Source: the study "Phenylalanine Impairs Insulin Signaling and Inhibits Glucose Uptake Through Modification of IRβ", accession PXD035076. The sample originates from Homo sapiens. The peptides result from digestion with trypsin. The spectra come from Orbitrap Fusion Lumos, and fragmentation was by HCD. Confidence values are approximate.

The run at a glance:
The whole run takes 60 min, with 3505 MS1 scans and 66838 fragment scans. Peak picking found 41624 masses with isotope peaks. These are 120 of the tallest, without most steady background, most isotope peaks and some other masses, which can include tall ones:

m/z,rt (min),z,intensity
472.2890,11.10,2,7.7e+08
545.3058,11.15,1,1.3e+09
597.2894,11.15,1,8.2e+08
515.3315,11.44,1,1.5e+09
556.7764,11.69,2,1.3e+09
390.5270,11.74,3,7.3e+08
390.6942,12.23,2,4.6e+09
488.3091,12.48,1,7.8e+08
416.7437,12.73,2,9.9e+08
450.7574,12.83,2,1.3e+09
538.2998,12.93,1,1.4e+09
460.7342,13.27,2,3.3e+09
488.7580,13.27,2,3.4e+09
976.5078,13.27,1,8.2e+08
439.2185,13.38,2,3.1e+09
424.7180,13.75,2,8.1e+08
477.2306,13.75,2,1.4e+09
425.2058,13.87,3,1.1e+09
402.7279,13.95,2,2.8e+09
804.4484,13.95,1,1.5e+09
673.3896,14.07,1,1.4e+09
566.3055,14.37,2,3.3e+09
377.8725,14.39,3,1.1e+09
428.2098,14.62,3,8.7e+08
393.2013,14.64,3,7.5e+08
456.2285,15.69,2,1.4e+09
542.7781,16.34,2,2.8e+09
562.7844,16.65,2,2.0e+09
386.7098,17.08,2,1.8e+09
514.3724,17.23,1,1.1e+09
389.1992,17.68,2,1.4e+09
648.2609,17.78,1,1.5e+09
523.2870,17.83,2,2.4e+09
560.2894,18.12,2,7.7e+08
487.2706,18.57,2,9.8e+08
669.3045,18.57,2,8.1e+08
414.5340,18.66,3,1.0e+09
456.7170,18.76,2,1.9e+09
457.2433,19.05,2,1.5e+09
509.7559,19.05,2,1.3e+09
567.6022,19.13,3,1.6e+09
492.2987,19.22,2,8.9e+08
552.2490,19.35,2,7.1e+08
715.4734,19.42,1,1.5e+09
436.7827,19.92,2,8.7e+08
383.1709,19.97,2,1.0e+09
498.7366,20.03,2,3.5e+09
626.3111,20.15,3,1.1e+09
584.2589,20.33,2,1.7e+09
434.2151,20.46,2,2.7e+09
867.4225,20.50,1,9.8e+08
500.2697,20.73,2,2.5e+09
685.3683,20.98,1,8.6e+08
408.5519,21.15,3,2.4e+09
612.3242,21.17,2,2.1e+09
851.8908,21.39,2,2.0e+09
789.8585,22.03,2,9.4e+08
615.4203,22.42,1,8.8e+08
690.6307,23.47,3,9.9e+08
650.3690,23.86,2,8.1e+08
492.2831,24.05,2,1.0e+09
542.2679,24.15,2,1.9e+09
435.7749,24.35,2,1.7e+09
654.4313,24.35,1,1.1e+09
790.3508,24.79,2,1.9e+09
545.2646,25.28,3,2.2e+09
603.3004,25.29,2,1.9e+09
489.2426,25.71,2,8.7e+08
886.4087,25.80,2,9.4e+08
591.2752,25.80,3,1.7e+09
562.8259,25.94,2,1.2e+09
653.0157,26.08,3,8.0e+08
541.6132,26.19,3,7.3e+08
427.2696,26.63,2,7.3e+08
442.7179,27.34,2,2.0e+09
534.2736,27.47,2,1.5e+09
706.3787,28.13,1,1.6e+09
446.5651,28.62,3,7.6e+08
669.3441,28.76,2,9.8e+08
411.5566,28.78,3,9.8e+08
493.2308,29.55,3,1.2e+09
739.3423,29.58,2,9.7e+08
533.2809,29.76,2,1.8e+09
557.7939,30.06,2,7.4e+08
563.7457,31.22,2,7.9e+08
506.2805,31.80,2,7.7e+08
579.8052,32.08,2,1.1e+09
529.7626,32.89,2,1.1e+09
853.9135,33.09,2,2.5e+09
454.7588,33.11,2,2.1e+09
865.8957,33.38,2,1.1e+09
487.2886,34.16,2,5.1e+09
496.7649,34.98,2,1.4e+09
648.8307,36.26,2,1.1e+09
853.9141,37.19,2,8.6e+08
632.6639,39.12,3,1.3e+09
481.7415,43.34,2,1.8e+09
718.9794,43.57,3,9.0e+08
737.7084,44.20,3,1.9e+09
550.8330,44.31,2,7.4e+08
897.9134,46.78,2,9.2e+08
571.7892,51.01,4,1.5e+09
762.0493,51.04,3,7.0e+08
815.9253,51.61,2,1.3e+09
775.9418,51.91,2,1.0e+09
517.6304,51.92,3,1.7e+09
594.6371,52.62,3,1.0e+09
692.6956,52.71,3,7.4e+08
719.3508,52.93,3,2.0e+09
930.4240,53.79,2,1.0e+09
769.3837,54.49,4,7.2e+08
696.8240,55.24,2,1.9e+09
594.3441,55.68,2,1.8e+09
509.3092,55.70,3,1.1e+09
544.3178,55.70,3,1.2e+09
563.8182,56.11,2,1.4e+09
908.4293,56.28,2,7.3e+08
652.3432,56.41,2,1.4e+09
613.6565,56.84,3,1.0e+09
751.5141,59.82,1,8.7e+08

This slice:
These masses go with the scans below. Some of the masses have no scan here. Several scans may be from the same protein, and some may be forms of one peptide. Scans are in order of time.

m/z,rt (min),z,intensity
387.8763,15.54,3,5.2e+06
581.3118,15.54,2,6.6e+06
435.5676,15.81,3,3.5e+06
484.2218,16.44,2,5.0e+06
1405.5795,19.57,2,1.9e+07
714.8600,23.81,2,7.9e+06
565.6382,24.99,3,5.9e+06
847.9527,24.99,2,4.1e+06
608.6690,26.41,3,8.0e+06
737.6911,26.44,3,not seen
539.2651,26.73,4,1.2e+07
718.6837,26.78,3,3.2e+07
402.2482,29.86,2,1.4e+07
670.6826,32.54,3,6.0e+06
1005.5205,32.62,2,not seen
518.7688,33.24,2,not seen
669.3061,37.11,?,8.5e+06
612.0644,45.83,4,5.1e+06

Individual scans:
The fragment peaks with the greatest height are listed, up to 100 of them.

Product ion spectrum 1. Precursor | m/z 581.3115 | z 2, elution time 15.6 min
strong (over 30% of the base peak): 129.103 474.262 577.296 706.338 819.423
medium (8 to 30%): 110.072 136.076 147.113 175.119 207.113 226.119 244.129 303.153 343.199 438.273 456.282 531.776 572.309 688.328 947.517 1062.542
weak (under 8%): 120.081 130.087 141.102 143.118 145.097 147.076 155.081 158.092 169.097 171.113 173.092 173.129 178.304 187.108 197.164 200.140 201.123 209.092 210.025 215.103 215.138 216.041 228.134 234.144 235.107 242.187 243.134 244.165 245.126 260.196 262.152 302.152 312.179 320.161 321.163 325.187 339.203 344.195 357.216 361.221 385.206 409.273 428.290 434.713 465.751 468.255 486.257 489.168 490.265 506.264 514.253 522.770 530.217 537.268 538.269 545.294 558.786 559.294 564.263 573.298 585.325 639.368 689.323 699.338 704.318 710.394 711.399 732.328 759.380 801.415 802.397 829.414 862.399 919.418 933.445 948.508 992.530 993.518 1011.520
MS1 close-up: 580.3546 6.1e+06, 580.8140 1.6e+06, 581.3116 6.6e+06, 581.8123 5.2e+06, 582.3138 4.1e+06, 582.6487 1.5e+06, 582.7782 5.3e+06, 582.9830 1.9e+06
Assignment: VDKLESEVSR
Certainty: 99%
Source protein: Girdin (CCDC88A, Q3V6T2)
Assignments: y1-NH3 at 158.092; y1 at 175.119; a2 at 187.108; b2 at 215.103; internal LE-CO at 215.138; internal KL at 242.187; internal LE at 243.134; internal DK at 244.129; y2-NH3 at 245.126; y2 at 262.152; b3-H2O at 325.187; b3 at 343.199; y3-NH3 at 344.195; internal DKL at 357.216; y3 at 361.221; a4 at 428.290; b4-H2O at 438.273; b4 at 456.282; y8-NH3^2 at 465.751; y8^2 at 474.262; internal DKLE at 486.257; y4 at 490.265; y9-H2O^2 at 522.770; y9^2 at 531.776; precursor-H2O^2 at 572.309; y5 at 577.296; b5 at 585.325; y6-H2O at 688.328; y6 at 706.338; y7-H2O at 801.415; y7-NH3 at 802.397; y7 at 819.423; y8 at 947.517; y9 at 1062.542

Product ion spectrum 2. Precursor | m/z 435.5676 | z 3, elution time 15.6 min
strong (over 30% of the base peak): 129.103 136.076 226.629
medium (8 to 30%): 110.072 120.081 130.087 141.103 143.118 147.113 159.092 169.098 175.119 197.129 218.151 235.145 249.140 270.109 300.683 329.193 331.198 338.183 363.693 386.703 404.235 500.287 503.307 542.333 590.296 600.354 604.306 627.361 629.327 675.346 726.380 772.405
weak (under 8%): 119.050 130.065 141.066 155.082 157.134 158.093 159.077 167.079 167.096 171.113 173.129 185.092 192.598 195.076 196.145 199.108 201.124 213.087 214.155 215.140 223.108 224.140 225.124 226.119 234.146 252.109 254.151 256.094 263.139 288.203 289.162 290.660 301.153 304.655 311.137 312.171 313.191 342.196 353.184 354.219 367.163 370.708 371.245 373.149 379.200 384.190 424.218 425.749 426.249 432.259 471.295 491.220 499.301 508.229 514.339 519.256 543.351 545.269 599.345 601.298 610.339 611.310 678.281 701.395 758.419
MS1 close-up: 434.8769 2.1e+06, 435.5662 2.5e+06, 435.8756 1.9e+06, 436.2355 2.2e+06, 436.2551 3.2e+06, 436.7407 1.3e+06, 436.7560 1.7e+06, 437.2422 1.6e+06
Assignment: QALQSTPLGSSSK picked at isotope +1
Certainty: 40%
Other candidates: KWMKTEGGAPAK picked at isotope +1 (10%)
More than one sequence is compatible with the scan.
Source protein: Protein transport protein Sec16A (SEC16A, O15027), if the peptide is right
Assignments, assuming the first: y1-H2O at 129.103; y1-NH3 at 130.087; y1 at 147.113; y2 at 234.146; b3 at 313.191; b4-NH3 at 424.218; b6-H2O at 611.310; b6 at 629.327; b7 at 726.380

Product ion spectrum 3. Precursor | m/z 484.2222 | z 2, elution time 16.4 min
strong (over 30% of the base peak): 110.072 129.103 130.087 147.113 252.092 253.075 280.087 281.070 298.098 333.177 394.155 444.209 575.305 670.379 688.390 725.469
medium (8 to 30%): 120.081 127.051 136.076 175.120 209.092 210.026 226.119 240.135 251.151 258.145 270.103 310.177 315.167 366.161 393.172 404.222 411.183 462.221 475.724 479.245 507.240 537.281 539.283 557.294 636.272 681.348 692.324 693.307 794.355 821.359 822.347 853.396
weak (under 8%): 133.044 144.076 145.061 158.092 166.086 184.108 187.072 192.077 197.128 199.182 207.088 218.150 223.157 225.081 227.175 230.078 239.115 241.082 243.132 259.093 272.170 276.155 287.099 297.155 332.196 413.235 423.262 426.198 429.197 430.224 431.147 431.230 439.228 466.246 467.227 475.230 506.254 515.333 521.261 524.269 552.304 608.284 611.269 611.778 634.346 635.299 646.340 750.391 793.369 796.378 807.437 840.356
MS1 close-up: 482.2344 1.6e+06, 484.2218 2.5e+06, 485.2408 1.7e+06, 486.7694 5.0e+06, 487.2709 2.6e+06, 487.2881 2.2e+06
Assignment: unassigned

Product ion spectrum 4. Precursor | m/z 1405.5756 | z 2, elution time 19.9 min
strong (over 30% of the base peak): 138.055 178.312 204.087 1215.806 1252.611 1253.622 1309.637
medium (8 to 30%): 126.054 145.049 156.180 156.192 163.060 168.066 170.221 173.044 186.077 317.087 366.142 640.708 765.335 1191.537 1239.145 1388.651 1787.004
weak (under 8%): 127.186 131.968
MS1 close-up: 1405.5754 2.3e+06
Assignment: not identified

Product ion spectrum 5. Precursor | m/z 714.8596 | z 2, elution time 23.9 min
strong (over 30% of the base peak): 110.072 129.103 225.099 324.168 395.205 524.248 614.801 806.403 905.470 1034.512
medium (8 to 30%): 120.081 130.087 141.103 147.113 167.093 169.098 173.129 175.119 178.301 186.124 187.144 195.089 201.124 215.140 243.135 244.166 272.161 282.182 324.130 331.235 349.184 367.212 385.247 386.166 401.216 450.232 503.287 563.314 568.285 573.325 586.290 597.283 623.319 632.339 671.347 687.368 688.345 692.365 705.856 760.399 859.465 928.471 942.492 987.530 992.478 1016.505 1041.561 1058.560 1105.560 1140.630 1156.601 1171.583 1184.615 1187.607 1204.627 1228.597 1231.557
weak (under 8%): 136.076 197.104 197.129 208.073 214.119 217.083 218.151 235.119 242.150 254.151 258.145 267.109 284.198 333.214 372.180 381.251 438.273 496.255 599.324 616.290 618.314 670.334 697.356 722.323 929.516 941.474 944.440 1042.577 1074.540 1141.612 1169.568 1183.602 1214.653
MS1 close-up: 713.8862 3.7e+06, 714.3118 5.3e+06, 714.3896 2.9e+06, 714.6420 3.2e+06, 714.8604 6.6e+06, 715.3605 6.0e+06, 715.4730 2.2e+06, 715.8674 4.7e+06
Assignment: SLGHEVNELTSSR
Certainty: 99%
Source protein: Girdin (CCDC88A, Q3V6T2)
Assignments: immonium H at 110.072; a2 at 173.129; y1 at 175.119; b2 at 201.124; b3 at 258.145; internal GHE at 324.130; y3 at 349.184; a4 at 367.212; b4 at 395.205; y4 at 450.232; a5 at 496.255; b5 at 524.248; y5 at 563.314; y10^2 at 586.290; y11^2 at 614.801; b6 at 623.319; y12^2 at 671.347; y6 at 692.365; precursor-H2O^2 at 705.856; y7 at 806.403; y8 at 905.470; y9-H2O at 1016.505; y9 at 1034.512; y10 at 1171.583; y11 at 1228.597

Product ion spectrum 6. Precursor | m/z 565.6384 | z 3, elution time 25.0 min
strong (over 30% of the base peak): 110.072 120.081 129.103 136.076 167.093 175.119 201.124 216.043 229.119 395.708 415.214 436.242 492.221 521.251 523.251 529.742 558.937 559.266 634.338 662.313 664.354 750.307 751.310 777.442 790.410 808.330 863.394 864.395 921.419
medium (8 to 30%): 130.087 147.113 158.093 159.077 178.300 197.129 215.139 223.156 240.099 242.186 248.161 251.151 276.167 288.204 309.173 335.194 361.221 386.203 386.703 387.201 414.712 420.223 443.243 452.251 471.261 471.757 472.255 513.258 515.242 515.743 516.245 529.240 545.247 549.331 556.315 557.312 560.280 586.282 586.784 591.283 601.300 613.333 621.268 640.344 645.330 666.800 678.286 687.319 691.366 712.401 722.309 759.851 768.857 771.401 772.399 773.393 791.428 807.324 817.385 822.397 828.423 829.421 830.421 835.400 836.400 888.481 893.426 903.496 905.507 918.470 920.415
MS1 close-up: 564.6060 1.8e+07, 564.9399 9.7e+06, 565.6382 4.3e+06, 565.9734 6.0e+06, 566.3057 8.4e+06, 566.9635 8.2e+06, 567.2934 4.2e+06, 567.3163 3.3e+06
Assignment: LKEQYQQLDITSTK
Certainty: 99%
Source protein: Girdin (CCDC88A, Q3V6T2)
Assignments: y1-H2O at 129.103; y1-NH3 at 130.087; immonium Y at 136.076; y1 at 147.113; b2 at 242.186; y2 at 248.161; y3 at 335.194; internal KEQ at 386.203; b6-H2O^2 at 386.703; b6-NH3^2 at 387.201; b6^2 at 395.708; y4 at 436.242; y5 at 549.331; b5-NH3 at 645.330; y6 at 664.354; b6-H2O at 772.399; y7 at 777.442; b6 at 790.410; b7 at 918.470

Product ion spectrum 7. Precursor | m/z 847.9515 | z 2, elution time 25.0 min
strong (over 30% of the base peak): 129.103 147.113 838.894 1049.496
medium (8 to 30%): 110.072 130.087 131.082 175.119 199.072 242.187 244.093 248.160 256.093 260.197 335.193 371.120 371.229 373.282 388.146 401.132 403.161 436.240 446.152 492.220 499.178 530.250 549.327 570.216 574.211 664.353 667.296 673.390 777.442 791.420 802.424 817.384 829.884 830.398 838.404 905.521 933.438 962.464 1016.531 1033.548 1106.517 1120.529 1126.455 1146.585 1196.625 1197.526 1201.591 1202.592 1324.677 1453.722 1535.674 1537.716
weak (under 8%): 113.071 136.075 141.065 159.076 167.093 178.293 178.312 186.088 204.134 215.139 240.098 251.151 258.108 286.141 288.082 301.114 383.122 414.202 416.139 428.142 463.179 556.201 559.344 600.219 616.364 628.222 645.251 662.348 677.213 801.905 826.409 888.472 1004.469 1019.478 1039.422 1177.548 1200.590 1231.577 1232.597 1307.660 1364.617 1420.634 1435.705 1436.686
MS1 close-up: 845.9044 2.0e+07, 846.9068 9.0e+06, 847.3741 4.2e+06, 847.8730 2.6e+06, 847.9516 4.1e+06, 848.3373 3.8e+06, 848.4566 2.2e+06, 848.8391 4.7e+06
The same neutral mass as scan 6, at another charge and at about the same time. The peaks in common include scan 6's b2, y1, y2, y3, y4, y5, y6 and y7.
Assignment: LKEQYQQLDITSTK
Certainty: 99%
Source protein: Girdin (CCDC88A, Q3V6T2)
Assignments: y1-H2O at 129.103; y1-NH3 at 130.087; immonium Y at 136.075; y1 at 147.113; b2 at 242.187; y2 at 248.160; y3 at 335.193; b3 at 371.229; y4 at 436.240; y5 at 549.327; b5 at 662.348; y6 at 664.353; y7 at 777.442; y13^2 at 791.420; y8-NH3 at 888.472; y9-NH3 at 1016.531; y9 at 1033.548; b9 at 1146.585; y10 at 1196.625; y11-NH3 at 1307.660; y11 at 1324.677; y12-H2O at 1435.705; y12-NH3 at 1436.686; y12 at 1453.722

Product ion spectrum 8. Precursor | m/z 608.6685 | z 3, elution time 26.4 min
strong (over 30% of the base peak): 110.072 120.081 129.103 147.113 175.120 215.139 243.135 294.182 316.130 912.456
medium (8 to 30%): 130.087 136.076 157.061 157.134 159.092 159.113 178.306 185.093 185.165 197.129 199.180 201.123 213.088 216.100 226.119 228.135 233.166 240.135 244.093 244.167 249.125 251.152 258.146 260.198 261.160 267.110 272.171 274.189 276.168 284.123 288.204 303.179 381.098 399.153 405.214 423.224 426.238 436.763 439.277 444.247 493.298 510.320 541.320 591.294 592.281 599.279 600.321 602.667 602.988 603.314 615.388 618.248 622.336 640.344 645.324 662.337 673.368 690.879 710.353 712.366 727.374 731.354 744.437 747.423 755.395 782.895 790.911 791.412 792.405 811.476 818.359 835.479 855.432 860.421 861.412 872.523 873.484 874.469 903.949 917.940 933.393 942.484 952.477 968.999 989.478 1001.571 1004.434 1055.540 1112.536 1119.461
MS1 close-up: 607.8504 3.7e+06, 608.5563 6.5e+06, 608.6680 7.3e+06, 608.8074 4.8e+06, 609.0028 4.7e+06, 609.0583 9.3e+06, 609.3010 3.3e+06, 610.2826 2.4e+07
Assignment: SDKLHELEKENLQLK
Certainty: 99%
Source protein: Girdin (CCDC88A, Q3V6T2)
Assignments: immonium H at 110.072; y1-H2O at 129.103; y1-NH3 at 130.087; y1 at 147.113; y2 at 260.198; b4-H2O at 426.238; y7^2 at 436.763; b4 at 444.247; y13^3 at 541.320; precursor-H2O^3 at 602.667; precursor-NH3^3 at 602.988; y5 at 615.388; b11^2 at 662.337; y11^2 at 690.879; b6 at 710.353; y6 at 744.437; y12^2 at 747.423; b13^2 at 782.895; y13^2 at 811.476; y7 at 872.523; b8 at 952.477; y8 at 1001.571

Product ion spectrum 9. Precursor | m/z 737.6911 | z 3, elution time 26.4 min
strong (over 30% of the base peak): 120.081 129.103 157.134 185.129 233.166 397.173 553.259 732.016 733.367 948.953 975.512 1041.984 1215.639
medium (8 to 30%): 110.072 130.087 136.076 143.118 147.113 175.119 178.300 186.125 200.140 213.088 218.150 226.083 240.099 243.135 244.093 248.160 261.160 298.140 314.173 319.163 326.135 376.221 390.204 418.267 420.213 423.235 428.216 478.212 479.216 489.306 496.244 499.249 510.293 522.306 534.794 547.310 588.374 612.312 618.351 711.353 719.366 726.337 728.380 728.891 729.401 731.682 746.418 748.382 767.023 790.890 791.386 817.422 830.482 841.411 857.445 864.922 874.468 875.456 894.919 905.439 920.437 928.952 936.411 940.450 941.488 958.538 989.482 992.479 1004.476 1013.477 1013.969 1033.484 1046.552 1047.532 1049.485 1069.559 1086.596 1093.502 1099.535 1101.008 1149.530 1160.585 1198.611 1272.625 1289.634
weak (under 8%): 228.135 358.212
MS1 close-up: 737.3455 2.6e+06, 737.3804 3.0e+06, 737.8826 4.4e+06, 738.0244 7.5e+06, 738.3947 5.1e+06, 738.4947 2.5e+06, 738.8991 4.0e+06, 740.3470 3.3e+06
Assignment: KGESQTDIEITRE(+57.02)EDFTR
Certainty: 25%
Other candidates: KGESQTDIEITREE(+57.02)DFTR (25%); KGESQTDIEITREED(+57.02)FTR (20%)
Positional isomers that this scan does not fully resolve.
Source protein: T-complex protein 1 subunit gamma (CCT3, P49368), if the peptide is right
Assignments, assuming the first: immonium F at 120.081; y1 at 175.119; b2 at 186.125; b3-NH3 at 298.140; y3 at 423.235; y9^2 at 612.312; precursor-H2O^3 at 731.682; precursor-NH3^3 at 732.016; y11^2 at 733.367; y12^2 at 790.890; y12^2+i at 791.386; y13^2 at 841.411; b15^2 at 894.919; y14^2 at 905.439; y15-NH3^2 at 940.450; y15^2 at 948.953; y16-H2O^2 at 1004.476; y16^2 at 1013.477; y17-NH3^2 at 1033.484; y17^2 at 1041.984; y8-NH3 at 1093.502

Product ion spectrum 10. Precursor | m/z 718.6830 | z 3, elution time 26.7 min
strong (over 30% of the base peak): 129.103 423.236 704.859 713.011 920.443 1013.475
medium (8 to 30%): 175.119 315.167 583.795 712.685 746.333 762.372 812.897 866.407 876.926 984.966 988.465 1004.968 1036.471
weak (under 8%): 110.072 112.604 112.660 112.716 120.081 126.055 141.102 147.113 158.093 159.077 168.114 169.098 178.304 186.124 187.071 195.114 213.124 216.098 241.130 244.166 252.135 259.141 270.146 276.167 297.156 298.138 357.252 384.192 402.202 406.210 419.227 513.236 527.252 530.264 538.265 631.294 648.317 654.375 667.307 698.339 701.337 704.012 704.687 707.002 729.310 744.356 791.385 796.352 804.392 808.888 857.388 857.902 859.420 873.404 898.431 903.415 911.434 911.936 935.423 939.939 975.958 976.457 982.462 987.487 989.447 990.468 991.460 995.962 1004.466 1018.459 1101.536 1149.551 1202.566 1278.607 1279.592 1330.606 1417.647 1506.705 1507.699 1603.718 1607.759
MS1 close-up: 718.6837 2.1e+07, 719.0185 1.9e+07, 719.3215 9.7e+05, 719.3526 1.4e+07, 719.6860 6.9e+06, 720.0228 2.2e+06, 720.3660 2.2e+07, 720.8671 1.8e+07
Assignment: KGESQTDIEITREEDFTR
Certainty: 99%
Source protein: T-complex protein 1 subunit gamma (CCT3, P49368)
Assignments: immonium F at 120.081; y1-NH3 at 158.093; internal GE-CO at 159.077; b2-H2O at 168.114; b2-NH3 at 169.098; y1 at 175.119; b2 at 186.124; internal GE at 187.071; internal SQ at 216.098; y2-NH3 at 259.141; y2 at 276.167; b3-H2O at 297.156; b3-NH3 at 298.138; b3 at 315.167; b4-H2O at 384.192; b4 at 402.202; y3-NH3 at 406.210; y3 at 423.236; b5-NH3 at 513.236; y8^2 at 527.252; b5 at 530.264; y4 at 538.265; y9^2 at 583.795; y10^2 at 648.317; y5 at 667.307; y11^2 at 704.859; precursor-H2O^3 at 712.685; precursor-NH3^3 at 713.011; b7-NH3 at 729.310; b7 at 746.333; y12^2 at 762.372; y6 at 796.352; b14^2 at 808.888; y13^2 at 812.897; b15-NH3^2 at 857.902; b8 at 859.420; b15^2 at 866.407; y14^2 at 876.926; y15-H2O^2 at 911.434; y15-NH3^2 at 911.936; y15^2 at 920.443; y7-NH3 at 935.423; b16^2 at 939.939; y16-H2O^2 at 975.958; y16-NH3^2 at 976.457; y16^2 at 984.966; b9 at 988.465; b17^2 at 990.468; y17-H2O^2 at 1004.466; y17-NH3^2 at 1004.968; y17^2 at 1013.475; y8-NH3 at 1036.471; b10 at 1101.536; y9-NH3 at 1149.551; y10-NH3 at 1278.607; y12-NH3 at 1506.705; y12-NH3+i at 1507.699; y13-NH3 at 1607.759

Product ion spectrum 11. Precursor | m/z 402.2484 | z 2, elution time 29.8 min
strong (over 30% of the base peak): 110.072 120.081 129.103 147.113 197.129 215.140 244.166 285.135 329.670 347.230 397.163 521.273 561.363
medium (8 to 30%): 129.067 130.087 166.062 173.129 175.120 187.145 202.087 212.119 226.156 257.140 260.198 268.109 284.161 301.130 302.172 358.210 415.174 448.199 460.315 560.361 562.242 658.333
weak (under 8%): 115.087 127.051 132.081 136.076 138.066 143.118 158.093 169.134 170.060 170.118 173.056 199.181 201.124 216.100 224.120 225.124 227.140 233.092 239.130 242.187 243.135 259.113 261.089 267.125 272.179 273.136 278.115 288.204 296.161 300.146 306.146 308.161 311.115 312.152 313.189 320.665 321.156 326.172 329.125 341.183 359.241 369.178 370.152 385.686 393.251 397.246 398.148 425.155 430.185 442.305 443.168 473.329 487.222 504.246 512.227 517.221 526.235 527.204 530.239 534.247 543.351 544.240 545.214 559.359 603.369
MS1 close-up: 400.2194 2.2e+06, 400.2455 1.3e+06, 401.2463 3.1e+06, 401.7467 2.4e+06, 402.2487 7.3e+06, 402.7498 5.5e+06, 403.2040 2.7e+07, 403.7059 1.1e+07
Assignment: ELTSLLK
Certainty: 50%
Other candidates: EITLSLK (10%)
More than one sequence is compatible with the scan.
Assignments, assuming the first: y1-H2O at 129.103; y1-NH3 at 130.087; y1 at 147.113; a2 at 215.140; b2-H2O at 225.124; y2-H2O at 242.187; b2 at 243.135; y2 at 260.198; y5-H2O^2 at 272.179; b3-H2O at 326.172; y4-H2O at 442.305; y4 at 460.315; y5-H2O at 543.351; y5 at 561.363

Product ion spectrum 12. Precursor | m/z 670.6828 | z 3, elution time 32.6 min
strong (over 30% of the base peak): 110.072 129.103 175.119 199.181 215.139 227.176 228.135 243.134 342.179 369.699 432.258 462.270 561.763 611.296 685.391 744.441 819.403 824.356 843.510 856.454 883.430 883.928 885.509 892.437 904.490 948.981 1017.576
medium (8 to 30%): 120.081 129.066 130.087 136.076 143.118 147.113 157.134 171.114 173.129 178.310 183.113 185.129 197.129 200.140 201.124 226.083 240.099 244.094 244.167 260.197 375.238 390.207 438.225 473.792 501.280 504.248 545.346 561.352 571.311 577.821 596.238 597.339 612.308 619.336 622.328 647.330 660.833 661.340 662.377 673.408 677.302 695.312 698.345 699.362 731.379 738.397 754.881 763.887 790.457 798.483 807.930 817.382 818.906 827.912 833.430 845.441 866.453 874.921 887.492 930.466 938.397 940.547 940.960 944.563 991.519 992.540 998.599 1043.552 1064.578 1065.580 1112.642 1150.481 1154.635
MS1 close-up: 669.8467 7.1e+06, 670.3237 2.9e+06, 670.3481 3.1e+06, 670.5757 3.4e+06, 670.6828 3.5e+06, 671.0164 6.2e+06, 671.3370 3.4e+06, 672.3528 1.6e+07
Assignment: ILEQENEHLNQTVSSLR
Certainty: 99%
Source protein: Girdin (CCDC88A, Q3V6T2)
Assignments: immonium H at 110.072; y1 at 175.119; a2 at 199.181; b2 at 227.176; y3 at 375.238; y4 at 462.270; y10^2 at 577.821; y12^2 at 699.362; y13-H2O^2 at 754.881; y13^2 at 763.887; y14-H2O^2 at 818.906; y14-NH3^2 at 819.403; y14^2 at 827.912; y15-H2O^2 at 883.430; y15-NH3^2 at 883.928; y15^2 at 892.437; y8 at 904.490; y16^2 at 948.981; y9 at 1017.576; y10 at 1154.635

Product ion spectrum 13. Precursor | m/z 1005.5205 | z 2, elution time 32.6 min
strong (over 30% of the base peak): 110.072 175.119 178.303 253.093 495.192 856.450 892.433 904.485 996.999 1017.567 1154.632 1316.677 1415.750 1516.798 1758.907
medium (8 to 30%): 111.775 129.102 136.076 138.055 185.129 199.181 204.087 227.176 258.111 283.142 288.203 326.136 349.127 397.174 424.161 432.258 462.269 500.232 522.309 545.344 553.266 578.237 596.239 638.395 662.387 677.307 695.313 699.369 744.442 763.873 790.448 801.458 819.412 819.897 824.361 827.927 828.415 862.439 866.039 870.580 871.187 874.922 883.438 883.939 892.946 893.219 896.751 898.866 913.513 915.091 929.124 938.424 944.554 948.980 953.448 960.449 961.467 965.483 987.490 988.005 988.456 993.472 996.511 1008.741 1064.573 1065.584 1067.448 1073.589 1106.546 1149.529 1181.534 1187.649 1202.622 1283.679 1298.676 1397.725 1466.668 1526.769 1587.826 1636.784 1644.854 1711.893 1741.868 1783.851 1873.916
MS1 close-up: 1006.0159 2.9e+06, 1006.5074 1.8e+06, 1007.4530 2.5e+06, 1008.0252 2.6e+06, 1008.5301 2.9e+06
Same neutral mass as scan 12, in a different charge state and at about the same time. Recurring here: that scan's y8, y9, y10, y12^2, y13^2, y14^2, y15^2 and y16^2.
Assignment: ILEQENEHLNQTVSSLR
Certainty: 99%
Source protein: Girdin (CCDC88A, Q3V6T2)
Assignments: immonium H at 110.072; y1 at 175.119; a2 at 199.181; b2 at 227.176; y2 at 288.203; y4 at 462.269; y6 at 662.387; y12^2 at 699.369; y13^2 at 763.873; y7 at 790.448; y14-NH3^2 at 819.412; y14^2 at 827.927; y15-H2O^2 at 883.438; y15-H2O^2+i at 883.939; y15^2 at 892.433; y8 at 904.485; y16^2 at 948.980; b8 at 993.472; precursor-H2O^2 at 996.511; precursor-NH3^2 at 996.999; y9 at 1017.567; b9 at 1106.546; y10 at 1154.632; y11 at 1283.679; y12 at 1397.725; y13 at 1526.769; y14-H2O at 1636.784; y15 at 1783.851

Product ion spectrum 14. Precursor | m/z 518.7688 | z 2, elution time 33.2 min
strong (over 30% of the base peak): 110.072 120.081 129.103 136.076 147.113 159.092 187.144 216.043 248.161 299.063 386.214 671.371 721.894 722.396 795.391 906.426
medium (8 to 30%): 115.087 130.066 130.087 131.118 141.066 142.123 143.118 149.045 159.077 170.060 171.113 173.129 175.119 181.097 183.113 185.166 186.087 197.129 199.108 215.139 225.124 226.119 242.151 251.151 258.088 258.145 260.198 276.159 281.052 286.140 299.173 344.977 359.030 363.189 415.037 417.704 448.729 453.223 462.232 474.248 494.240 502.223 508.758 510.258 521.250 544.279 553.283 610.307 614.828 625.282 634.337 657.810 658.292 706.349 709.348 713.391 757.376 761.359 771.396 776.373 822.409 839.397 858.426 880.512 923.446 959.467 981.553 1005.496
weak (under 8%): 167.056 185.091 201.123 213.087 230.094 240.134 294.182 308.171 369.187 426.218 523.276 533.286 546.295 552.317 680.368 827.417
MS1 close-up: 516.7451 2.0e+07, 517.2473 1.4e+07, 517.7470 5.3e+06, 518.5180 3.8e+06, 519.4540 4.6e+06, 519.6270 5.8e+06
Assignment: IQGLDFDTK
Certainty: 99%
Source protein: Girdin (CCDC88A, Q3V6T2)
Assignments: immonium F at 120.081; y1-H2O at 129.103; y1-NH3 at 130.087; y1 at 147.113; b2-NH3 at 225.124; b2 at 242.151; y2 at 248.161; internal GLD at 286.140; b3 at 299.173; y3 at 363.189; y8-H2O^2 at 453.223; y8^2 at 462.232; y4 at 510.258; y5 at 625.282; y7 at 795.391; y8-NH3 at 906.426; y8 at 923.446

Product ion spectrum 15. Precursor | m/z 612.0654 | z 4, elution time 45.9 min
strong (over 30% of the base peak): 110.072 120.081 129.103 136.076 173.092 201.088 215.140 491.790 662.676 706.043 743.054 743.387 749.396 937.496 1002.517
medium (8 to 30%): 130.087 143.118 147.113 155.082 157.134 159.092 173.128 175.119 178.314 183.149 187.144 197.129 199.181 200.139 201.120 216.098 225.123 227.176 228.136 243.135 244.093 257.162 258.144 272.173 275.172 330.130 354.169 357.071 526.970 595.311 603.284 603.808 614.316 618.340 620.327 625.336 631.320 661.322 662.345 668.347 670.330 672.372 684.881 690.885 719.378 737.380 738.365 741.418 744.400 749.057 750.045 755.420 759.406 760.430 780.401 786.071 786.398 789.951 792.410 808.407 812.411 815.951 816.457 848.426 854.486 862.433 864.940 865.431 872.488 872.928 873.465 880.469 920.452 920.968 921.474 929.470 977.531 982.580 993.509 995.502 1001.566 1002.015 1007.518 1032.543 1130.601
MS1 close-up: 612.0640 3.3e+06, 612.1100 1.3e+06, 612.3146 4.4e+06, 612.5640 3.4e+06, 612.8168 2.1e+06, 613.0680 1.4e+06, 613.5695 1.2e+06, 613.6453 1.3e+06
Assignment: AEELENELHHLEKENELLQK
Certainty: 99%
Source protein: Girdin (CCDC88A, Q3V6T2)
Assignments: immonium H at 110.072; y1-H2O at 129.103; y1-NH3 at 130.087; y1 at 147.113; a2 at 173.092; b2 at 201.088; y2-H2O at 257.162; y2-NH3 at 258.144; y2 at 275.172; b3 at 330.130; y15^3 at 625.336; y16^3 at 668.347; y11^2 at 690.885; y17^3 at 706.043; y18^3 at 749.057; y18^3+i at 749.396; y12^2 at 759.406; y13^2 at 815.951; y13^2+i at 816.457; y7 at 873.465; y14^2 at 880.469; y15^2 at 937.496; y16-NH3^2 at 993.509; y8 at 1001.566; y16^2 at 1002.015; y16^2+i at 1002.517; y9 at 1130.601

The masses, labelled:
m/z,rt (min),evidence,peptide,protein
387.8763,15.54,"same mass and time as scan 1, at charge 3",VDKLESEVSR,CCDC88A
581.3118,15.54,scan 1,VDKLESEVSR,CCDC88A
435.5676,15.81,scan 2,QALQSTPLGSSSK picked at isotope +1 (only a guess),"SEC16A, if the peptide is right"
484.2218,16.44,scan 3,unlabelled,-
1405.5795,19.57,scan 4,unlabelled,-
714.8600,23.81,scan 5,SLGHEVNELTSSR,CCDC88A
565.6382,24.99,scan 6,LKEQYQQLDITSTK,CCDC88A
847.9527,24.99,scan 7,LKEQYQQLDITSTK,CCDC88A
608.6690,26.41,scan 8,SDKLHELEKENLQLK,CCDC88A
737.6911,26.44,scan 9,KGESQTDIEITRE(+57.02)EDFTR (only a guess),"CCT3, if the peptide is right"
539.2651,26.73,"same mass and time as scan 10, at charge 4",KGESQTDIEITREEDFTR,CCT3
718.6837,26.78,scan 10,KGESQTDIEITREEDFTR,CCT3
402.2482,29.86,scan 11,ELTSLLK (only a guess),-
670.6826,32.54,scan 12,ILEQENEHLNQTVSSLR,CCDC88A
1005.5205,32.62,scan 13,ILEQENEHLNQTVSSLR,CCDC88A
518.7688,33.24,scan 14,IQGLDFDTK,CCDC88A
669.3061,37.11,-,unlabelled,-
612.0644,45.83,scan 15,AEELENELHHLEKENELLQK,CCDC88A

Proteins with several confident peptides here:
- Scans 1, 5, 6, 7, 8, 12, 13, 14 and 15: 7 peptides of Girdin (CCDC88A, Q3V6T2). These scans cover residues 145-153, 322-331, 374-388, 449-461, 555-571, 627-646 and 1292-1305 of its 1871 residues.